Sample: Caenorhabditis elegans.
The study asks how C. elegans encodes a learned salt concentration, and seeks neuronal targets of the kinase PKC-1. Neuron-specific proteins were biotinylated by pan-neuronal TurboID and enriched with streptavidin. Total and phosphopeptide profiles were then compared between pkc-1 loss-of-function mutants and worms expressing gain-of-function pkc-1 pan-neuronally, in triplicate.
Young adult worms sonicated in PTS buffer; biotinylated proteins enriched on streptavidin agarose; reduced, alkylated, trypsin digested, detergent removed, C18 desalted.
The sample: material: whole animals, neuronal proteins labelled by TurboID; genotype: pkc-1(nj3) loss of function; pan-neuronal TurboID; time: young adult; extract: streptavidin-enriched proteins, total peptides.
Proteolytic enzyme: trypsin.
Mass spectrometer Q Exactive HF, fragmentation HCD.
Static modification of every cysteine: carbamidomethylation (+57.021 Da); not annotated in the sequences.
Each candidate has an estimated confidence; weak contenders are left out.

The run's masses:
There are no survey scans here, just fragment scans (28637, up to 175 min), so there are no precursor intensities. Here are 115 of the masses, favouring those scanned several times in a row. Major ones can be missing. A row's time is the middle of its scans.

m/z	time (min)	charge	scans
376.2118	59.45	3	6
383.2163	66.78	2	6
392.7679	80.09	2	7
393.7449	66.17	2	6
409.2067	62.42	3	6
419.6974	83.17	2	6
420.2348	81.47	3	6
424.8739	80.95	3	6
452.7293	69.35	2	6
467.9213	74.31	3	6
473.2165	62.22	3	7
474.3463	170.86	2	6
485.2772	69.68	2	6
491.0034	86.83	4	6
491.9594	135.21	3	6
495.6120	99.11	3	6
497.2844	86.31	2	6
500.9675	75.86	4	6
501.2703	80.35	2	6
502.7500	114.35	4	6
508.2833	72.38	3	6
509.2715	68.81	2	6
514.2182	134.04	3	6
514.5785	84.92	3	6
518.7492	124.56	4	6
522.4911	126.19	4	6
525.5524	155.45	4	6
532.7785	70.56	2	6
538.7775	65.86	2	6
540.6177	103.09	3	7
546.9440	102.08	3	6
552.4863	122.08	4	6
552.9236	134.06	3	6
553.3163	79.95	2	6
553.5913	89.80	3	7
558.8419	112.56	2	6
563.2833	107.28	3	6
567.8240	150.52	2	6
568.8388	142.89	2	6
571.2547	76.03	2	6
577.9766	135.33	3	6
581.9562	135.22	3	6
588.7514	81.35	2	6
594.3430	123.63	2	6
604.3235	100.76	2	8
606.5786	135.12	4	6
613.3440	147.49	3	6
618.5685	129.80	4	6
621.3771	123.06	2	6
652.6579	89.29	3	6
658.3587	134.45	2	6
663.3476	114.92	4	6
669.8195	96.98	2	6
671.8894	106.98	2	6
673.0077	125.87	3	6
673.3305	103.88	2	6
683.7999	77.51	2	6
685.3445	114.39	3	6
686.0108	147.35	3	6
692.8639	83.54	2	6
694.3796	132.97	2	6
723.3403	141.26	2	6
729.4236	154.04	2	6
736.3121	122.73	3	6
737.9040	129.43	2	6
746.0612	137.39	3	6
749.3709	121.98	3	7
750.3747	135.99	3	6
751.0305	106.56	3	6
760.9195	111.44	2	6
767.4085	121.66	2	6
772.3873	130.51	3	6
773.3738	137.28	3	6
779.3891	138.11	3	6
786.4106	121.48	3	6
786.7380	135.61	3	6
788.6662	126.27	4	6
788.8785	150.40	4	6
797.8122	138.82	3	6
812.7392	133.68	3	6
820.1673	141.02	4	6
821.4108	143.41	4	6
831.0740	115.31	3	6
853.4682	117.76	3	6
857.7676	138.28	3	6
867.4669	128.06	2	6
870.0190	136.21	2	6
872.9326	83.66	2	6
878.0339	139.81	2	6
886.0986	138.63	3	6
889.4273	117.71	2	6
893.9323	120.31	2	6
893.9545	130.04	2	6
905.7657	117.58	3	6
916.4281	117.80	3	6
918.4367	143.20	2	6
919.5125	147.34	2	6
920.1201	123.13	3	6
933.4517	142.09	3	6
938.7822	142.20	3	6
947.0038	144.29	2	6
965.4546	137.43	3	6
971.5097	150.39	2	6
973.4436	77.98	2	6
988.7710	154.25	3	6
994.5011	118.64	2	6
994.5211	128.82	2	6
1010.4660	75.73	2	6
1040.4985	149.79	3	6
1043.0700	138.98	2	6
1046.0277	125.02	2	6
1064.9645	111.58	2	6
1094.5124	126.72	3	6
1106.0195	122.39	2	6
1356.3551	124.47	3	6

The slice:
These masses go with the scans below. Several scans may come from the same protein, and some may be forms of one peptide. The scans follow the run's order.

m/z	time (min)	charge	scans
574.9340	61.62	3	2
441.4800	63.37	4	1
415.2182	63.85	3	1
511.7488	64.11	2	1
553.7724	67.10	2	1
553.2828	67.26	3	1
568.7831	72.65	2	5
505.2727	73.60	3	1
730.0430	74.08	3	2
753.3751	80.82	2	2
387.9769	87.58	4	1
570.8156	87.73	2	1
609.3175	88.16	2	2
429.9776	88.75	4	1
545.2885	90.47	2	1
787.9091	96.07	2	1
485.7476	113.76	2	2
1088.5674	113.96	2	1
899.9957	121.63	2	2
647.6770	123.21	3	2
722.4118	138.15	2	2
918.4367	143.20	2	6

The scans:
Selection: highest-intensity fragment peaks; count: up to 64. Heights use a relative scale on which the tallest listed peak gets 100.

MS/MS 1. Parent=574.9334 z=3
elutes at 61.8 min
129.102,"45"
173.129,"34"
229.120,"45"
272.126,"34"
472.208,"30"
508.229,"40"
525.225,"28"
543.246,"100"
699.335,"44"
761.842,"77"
Best match: no confident match

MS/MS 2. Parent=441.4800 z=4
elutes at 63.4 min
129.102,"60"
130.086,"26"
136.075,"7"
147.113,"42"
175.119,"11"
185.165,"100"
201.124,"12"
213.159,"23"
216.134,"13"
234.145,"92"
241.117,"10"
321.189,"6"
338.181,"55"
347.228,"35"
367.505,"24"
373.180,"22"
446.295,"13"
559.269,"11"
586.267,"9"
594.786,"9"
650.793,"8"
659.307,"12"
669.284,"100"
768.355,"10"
Best match: KEVLEHEHDAEVISK (0.90)
Source protein: Probable mitochondrial pyruvate carrier 1 (mpc-1, Q21828)
What each peak is:
129.102 → y1-18
130.086 → y1-17
147.113 → y1
185.165 → int(VL-28)
201.124 → int(IS)
213.159 → int(VL)
216.134 → y2-18
234.145 → y2
241.117 → b2-17
347.228 → y3
373.180 → b9(3+)
446.295 → y4
559.269 → b9(2+)
586.267 → b10-17(2+)
594.786 → b10(2+)
650.793 → b11-17(2+)
659.307 → b11(2+)

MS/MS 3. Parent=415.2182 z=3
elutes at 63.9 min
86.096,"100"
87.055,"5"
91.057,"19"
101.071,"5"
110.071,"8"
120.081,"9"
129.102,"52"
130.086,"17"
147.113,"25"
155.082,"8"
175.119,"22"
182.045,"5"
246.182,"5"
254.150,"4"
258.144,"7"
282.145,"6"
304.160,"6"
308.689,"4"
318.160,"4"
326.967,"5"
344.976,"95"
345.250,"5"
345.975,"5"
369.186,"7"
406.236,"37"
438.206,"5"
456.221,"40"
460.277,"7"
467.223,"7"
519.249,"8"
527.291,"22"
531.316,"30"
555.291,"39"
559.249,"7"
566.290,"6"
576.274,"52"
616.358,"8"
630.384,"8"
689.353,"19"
Best match: RPDSVLGNTER (0.99)
Source protein: Prolyl 4-hydroxylase subunit alpha-1 (dpy-18, Q10576)
What each peak is:
86.096 → L/I immonium
87.055 → N immonium
175.119 → y1
304.160 → y2
369.186 → b3
438.206 → b4-18
456.221 → b4
519.249 → y4
527.291 → a5
555.291 → b5
559.249 → y5-17
576.274 → y5
689.353 → y6

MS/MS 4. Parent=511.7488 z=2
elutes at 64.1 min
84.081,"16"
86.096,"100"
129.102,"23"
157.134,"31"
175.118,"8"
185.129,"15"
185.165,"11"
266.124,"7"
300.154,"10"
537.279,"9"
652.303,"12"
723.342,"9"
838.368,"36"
Best match: LADADAGAYR (0.99)
Source protein: Disorganized muscle protein 1 (dim-1, Q18066)
What each peak is:
86.096 → L/I immonium
157.134 → a2
175.118 → y1
185.129 → b2
300.154 → b3
537.279 → y5
652.303 → y6
723.342 → y7
838.368 → y8

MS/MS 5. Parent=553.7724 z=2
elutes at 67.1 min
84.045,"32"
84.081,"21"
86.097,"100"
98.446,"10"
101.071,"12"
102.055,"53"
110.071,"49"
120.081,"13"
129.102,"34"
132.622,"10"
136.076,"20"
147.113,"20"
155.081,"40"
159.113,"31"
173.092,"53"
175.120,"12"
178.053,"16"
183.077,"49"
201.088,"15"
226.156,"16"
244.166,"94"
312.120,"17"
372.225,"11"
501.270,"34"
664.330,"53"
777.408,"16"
Best match: EAELYEQPK (0.99)
Source protein: RNA polymerase II-associated factor 1 homolog (pafo-1, P90783)
What each peak is:
84.045 → E-18 immonium
84.081 → K-17 immonium
86.097 → L/I immonium
101.071 → Q immonium
102.055 → a1
129.102 → y1-18
136.076 → Y immonium
147.113 → y1
173.092 → a2
183.077 → b2-18
201.088 → b2
226.156 → y2-18
244.166 → y2
312.120 → b3-18
372.225 → y3
501.270 → y4
664.330 → y5
777.408 → y6

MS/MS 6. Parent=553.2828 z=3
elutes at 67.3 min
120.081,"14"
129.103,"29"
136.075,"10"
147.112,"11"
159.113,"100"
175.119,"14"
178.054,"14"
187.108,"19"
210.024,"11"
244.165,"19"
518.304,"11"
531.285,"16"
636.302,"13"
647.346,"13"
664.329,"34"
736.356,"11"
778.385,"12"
Best match: SVSIHEQVMENTKR (0.90)
Source protein: Eukaryotic translation initiation factor 3 subunit E (eif-3.E, O61820)
What each peak is:
159.113 → a2
175.119 → y1
187.108 → b2
518.304 → y4
636.302 → y10(2+)
647.346 → y5
736.356 → y12(2+)
778.385 → y6

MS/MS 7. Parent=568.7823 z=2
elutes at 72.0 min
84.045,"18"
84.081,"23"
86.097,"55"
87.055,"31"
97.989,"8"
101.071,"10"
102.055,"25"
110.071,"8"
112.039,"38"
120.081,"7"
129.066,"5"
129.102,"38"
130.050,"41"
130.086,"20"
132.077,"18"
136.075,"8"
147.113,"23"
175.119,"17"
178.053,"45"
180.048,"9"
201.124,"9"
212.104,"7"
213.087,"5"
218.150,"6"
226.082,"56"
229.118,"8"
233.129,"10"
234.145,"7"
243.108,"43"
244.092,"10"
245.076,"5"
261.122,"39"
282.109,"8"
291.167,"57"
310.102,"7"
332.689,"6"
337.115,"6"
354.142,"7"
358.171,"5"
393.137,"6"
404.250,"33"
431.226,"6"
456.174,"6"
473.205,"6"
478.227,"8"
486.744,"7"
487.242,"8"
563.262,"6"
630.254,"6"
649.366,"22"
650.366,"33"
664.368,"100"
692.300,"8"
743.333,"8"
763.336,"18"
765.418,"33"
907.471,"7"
Best match: (+42.01)-SNQTPYIGSK (0.99)
Source protein: Protein LSM14 homolog car-1 (car-1, Q9XW17)
What each peak is:
84.045 → Q-17 immonium
84.081 → K-17 immonium
86.097 → L/I immonium
87.055 → N immonium
101.071 → Q immonium
102.055 → a1
129.102 → y1-18
130.050 → b1
130.086 → y1-17
136.075 → Y immonium
147.113 → y1
226.082 → b2-18
233.129 → int(PY-28)
234.145 → y2
243.108 → int(NQ)
244.092 → b2
261.122 → int(PY)
291.167 → y3
332.689 → y6(2+)
354.142 → b3-18
404.250 → y4
431.226 → int(PYIG)
456.174 → b4-17
473.205 → b4
664.368 → y6
765.418 → y7

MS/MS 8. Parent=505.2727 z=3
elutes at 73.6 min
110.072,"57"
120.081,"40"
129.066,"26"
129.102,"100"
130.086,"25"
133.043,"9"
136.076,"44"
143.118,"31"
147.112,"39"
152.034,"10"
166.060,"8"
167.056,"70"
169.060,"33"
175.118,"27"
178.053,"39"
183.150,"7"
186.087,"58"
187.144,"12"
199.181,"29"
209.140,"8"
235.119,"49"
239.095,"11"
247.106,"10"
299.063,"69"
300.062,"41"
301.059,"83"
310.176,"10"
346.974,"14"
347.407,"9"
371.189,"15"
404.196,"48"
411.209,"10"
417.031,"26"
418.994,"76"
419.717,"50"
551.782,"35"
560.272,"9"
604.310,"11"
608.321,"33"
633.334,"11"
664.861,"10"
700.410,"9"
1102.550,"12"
Best match: GQLICEDKPAVGVK (0.90)
Source protein: Transthyretin-like family protein (ttr-8, Q95Y93)
What each peak is:
129.102 → y1-18
130.086 → y1-17
133.043 → C(cam) immonium
147.112 → y1
169.060 → b2-17
186.087 → b2
551.782 → y10(2+)
608.321 → y11(2+)
664.861 → y12(2+)
1102.550 → y10

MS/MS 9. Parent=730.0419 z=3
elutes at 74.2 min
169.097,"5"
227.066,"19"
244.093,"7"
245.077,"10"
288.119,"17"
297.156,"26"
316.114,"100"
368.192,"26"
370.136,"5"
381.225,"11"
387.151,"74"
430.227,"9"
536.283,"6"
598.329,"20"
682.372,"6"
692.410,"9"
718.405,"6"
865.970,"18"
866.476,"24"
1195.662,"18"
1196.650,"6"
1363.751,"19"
Best match: (+42.01)-SDAAAPAQAPAPPTHAPLTPHK (0.90)
Source protein: Uncharacterized protein T19C3.3 (T19C3.3, Q10009)
What each peak is:
169.097 → int(AP)
227.066 → b2-18
245.077 → b2
288.119 → a3
297.156 → int(PAQ)
316.114 → b3
368.192 → int(APAQ)
381.225 → y3
387.151 → b4
536.283 → int(PAQAPA)
598.329 → y11(2+)
682.372 → y13(2+)
692.410 → y6
865.970 → y17(2+)
866.476 → y17(2+)+i
1195.662 → y11
1363.751 → y13

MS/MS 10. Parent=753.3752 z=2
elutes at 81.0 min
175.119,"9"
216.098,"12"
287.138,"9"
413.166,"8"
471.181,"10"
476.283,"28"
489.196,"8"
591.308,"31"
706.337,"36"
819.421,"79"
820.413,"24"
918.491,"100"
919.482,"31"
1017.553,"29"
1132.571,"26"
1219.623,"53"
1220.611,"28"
Best match: ASQSDVVLDDTVTR (0.99)
Source protein: Fatty acid synthase (fasn-1, P91871)
What each peak is:
175.119 → y1
216.098 → int(SQ)
287.138 → b3
471.181 → b5-18
476.283 → y4
489.196 → b5
591.308 → y5
706.337 → y6
819.421 → y7
918.491 → y8
1017.553 → y9
1132.571 → y10
1219.623 → y11

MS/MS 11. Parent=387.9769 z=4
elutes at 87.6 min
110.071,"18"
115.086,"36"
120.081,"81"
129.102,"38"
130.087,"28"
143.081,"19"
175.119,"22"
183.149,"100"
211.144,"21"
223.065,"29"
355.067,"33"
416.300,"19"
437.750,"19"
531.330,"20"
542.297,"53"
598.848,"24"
Best match: AALPISSHQLDKLR (0.90)
Source protein: Carbonic anhydrase (cah-6, O02637)
What each peak is:
110.071 → H immonium
115.086 → a2
143.081 → b2
175.119 → y1
416.300 → y3
531.330 → y4
542.297 → y9(2+)
598.848 → y10(2+)

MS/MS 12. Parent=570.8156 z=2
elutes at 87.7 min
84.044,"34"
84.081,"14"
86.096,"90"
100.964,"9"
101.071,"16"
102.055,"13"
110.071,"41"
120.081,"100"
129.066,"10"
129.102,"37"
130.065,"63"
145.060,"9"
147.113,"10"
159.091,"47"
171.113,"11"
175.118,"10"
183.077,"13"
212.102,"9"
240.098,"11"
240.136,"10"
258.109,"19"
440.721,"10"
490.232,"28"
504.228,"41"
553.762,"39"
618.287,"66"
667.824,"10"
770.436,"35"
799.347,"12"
Best match: not identified

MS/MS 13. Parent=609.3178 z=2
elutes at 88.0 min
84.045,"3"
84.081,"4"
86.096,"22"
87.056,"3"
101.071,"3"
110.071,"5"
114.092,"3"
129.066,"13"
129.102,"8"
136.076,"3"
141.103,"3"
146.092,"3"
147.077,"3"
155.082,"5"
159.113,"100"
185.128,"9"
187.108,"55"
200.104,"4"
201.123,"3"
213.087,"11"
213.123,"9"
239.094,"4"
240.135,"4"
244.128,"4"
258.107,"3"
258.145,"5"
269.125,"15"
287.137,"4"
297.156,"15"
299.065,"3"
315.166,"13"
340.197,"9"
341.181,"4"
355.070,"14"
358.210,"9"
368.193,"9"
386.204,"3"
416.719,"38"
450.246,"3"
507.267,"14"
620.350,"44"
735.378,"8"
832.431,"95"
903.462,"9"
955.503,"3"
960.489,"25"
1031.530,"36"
Best match: SVAGAPDLGFRQ (0.99)
Source protein: Carbonic anhydrase (cah-6, O02637)
What each peak is:
84.045 → Q-17 immonium
86.096 → L/I immonium
101.071 → Q immonium
129.066 → y1-18
147.077 → y1
159.113 → a2
187.108 → b2
200.104 → int(AGA)
213.087 → int(PD)
240.135 → b3-18
258.145 → b3
297.156 → b4-18
315.166 → b4
358.210 → a5
368.193 → y6(2+)
386.204 → b5
416.719 → y7(2+)
450.246 → y3
507.267 → y4
620.350 → y5
735.378 → y6
832.431 → y7
903.462 → y8
960.489 → y9
1031.530 → y10

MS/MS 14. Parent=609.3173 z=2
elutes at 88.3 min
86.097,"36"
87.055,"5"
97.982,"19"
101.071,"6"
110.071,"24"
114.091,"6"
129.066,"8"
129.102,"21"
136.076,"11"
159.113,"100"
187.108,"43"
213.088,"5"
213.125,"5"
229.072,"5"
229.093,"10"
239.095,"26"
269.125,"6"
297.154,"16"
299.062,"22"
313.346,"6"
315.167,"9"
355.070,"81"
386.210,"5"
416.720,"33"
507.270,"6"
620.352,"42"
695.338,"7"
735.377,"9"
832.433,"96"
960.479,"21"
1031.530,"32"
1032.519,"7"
Same precursor as scan 13 and at about the same time. Recurring here: scan 13's b4, y4, y5, y6, y7, y7(2+), y9 and y10.
Best match: SVAGAPDLGFRQ (0.99)
Source protein: Carbonic anhydrase (cah-6, O02637)
What each peak is:
86.097 → L/I immonium
101.071 → Q immonium
129.066 → y1-18
159.113 → a2
187.108 → b2
213.088 → int(PD)
297.154 → b4-18
315.167 → b4
416.720 → y7(2+)
507.270 → y4
620.352 → y5
735.377 → y6
832.433 → y7
960.479 → y9
1031.530 → y10

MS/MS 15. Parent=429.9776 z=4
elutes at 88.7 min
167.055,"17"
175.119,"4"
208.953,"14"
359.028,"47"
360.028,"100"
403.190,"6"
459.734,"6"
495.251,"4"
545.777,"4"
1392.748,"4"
Best match: IRDLETALDEETRR (0.90)
Source protein: Paramyosin (unc-15, P10567)
What each peak is:
175.119 → y1
403.190 → y6(2+)
459.734 → y7(2+)
495.251 → y8(2+)
545.777 → y9(2+)

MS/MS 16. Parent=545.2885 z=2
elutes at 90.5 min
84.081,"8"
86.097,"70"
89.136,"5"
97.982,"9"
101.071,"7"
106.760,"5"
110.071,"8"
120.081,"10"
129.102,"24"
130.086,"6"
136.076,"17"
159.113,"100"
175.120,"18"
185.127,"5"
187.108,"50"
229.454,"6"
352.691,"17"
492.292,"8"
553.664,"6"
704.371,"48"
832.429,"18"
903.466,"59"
Against scan 14, the neutral mass is about 128.06 Da lighter. Recurring here: that scan's b2. Shifted by that mass, divided by the ion's charge: scan 14's y5 to 492.292 (y4 here), y7 to 704.371 (y6 here), y7(2+) to 352.691 (y6(2+) here), y9 to 832.429 (y8 here), y10 to 903.466 (y9 here).
Best match: SVAGAPDLGFR (0.99)
Source protein: Carbonic anhydrase (cah-6, O02637)
What each peak is:
86.097 → L/I immonium
120.081 → F immonium
159.113 → a2
175.120 → y1
187.108 → b2
352.691 → y6(2+)
492.292 → y4
704.371 → y6
832.429 → y8
903.466 → y9

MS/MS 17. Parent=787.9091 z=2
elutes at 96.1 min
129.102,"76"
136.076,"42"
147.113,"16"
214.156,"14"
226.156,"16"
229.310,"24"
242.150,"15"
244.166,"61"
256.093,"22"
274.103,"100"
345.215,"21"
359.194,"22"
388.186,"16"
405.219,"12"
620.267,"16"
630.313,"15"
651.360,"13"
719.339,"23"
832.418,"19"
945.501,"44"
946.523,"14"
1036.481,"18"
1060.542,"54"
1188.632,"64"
Best match: ASDIKDLIVCDTPK (0.99)
Source protein: Protein LSM14 homolog car-1 (car-1, Q9XW17)
What each peak is:
129.102 → y1-18
147.113 → y1
226.156 → y2-18
244.166 → y2
256.093 → b3-18
274.103 → b3
345.215 → y3
620.267 → y5
630.313 → b6
651.360 → y11(2+)
719.339 → y6
832.418 → y7
945.501 → y8
1060.542 → y9
1188.632 → y10

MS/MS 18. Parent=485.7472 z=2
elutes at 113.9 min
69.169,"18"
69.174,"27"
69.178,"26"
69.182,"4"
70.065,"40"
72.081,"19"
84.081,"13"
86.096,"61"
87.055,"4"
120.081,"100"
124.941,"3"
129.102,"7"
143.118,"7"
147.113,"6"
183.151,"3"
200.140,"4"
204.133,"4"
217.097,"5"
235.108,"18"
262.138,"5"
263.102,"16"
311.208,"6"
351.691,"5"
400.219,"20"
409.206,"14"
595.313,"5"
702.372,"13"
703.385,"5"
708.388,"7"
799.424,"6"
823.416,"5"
Best match: FDLSVFDK (0.99)
Source protein: Sodium/potassium-transporting ATPase subunit beta-1 (nkb-1, Q93235)
What each peak is:
72.081 → V immonium
84.081 → K-17 immonium
86.096 → L/I immonium
120.081 → F immonium
129.102 → y1-18
147.113 → y1
235.108 → a2
262.138 → y2
263.102 → b2
409.206 → y3
595.313 → y5
708.388 → y6
823.416 → y7

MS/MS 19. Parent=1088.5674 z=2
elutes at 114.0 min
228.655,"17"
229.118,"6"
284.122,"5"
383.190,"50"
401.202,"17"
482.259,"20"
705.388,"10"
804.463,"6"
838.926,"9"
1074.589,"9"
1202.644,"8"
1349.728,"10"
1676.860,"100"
Best match: VEATVPTEFQGNVVTSLTQR (0.90)
Source protein: Elongation factor G, mitochondrial (gfm-1, Q9XV52)
What each peak is:
229.118 → b2
383.190 → b4-18
401.202 → b4
482.259 → b5-18
705.388 → y6
804.463 → y7
838.926 → y15(2+)
1074.589 → y10
1202.644 → y11
1349.728 → y12
1676.860 → y15

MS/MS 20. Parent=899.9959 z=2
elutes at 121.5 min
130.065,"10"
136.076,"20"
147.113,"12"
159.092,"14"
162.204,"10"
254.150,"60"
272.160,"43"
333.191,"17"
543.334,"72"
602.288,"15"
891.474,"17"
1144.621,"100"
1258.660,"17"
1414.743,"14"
Best match: GTIIGVNPGVGYQPWLK (0.90)
Source protein: Sodium/potassium-transporting ATPase subunit beta-1 (nkb-1, Q93235) (or a close relative)
What each peak is:
136.076 → Y immonium
147.113 → y1
159.092 → W immonium
254.150 → b3-18
272.160 → b3
543.334 → y4
891.474 → y7
1144.621 → y10
1258.660 → y11
1414.743 → y13

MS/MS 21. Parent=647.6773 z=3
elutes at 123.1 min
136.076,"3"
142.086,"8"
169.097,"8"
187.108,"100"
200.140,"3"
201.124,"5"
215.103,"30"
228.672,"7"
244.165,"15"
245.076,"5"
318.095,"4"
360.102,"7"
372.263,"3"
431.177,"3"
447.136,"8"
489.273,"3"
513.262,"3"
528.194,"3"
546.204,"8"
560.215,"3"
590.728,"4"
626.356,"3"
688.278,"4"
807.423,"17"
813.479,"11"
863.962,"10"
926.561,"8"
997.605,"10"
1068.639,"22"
Best match: DVISDDEVAAIQELAKPK (0.90)
Source protein: Prolyl 4-hydroxylase subunit alpha-1 (dpy-18, Q10576)
What each peak is:
187.108 → a2
200.140 → int(AK)
201.124 → int(IS)
215.103 → b2
244.165 → y2
245.076 → int(DE)
318.095 → int(SDD)
360.102 → int(DDE)
372.263 → y3
431.177 → int(ISDD)
447.136 → int(SDDE)
807.423 → y15(2+)
813.479 → y7
863.962 → y16(2+)
926.561 → y8
997.605 → y9
1068.639 → y10

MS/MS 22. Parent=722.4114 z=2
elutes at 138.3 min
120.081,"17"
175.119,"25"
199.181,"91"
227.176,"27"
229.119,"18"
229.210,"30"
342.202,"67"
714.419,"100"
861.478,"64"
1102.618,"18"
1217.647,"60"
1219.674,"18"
Best match: LLDLQFPIEISR (0.90)
Source protein: WD_REPEATS_REGION domain-containing protein (sec-12, Q21115)
What each peak is:
120.081 → F immonium
175.119 → y1
199.181 → a2
227.176 → b2
229.119 → int(LD)
342.202 → b3
714.419 → y6
861.478 → y7
1102.618 → y9
1217.647 → y10

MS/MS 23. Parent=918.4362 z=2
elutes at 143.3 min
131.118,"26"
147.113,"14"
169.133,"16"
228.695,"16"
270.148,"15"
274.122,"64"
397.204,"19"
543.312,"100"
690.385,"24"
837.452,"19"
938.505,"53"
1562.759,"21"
Best match: LCSFDFQTFFPVAEK (0.90)
Source protein: Carbonic anhydrase (cah-6, O02637)
What each peak is:
147.113 → y1
274.122 → b2
543.312 → y5
690.385 → y6
837.452 → y7
938.505 → y8
1562.759 → y13

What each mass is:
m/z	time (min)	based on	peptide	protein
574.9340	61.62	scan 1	no label	-
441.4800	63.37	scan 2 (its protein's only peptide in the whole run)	KEVLEHEHDAEVISK	mpc-1 (rests on one peptide)
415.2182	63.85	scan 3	RPDSVLGNTER	dpy-18
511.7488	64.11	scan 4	LADADAGAYR	dim-1
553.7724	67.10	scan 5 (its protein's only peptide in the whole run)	EAELYEQPK	pafo-1 (rests on one peptide)
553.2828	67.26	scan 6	SVSIHEQVMENTKR	eif-3.E
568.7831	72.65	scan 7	(+42.01)-SNQTPYIGSK	car-1
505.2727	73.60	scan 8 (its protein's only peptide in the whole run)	GQLICEDKPAVGVK	ttr-8 (rests on one peptide)
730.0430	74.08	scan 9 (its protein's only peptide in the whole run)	(+42.01)-SDAAAPAQAPAPPTHAPLTPHK	T19C3.3 (rests on one peptide)
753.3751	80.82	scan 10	ASQSDVVLDDTVTR	fasn-1
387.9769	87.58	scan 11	AALPISSHQLDKLR	cah-6
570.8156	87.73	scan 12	no label	-
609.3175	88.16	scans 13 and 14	SVAGAPDLGFRQ	cah-6
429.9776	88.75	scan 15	IRDLETALDEETRR	unc-15
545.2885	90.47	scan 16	SVAGAPDLGFR	cah-6
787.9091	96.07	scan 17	ASDIKDLIVCDTPK	car-1
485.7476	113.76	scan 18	FDLSVFDK	nkb-1
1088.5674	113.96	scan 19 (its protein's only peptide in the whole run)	VEATVPTEFQGNVVTSLTQR	gfm-1 (rests on one peptide)
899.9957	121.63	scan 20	GTIIGVNPGVGYQPWLK	nkb-1 (or a close relative)
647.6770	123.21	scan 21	DVISDDEVAAIQELAKPK	dpy-18
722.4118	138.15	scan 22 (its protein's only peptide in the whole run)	LLDLQFPIEISR	sec-12 (rests on one peptide)
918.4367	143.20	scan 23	LCSFDFQTFFPVAEK	cah-6

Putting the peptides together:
- Scans 3 and 21: 2 peptides of Prolyl 4-hydroxylase subunit alpha-1 (dpy-18, Q10576). These scans cover residues 272-282 and 335-352 of its 559 residues.
- Scans 7 and 17: 2 peptides of Protein LSM14 homolog car-1 (car-1, Q9XW17). These scans cover residues 2-11 and 69-82 of its 340 residues.
- Scans 11, 13, 14, 16 and 23: 4 peptides of Carbonic anhydrase (cah-6, O02637). These scans cover residues 217-231, 258-271 and 308-319 of its 319 residues.
- Scans 18 and 20: 2 peptides of Sodium/potassium-transporting ATPase subunit beta-1 (nkb-1, Q93235). These scans cover residues 89-105 and 167-174 of its 320 residues. 1 of the peptides could also come from a close relative.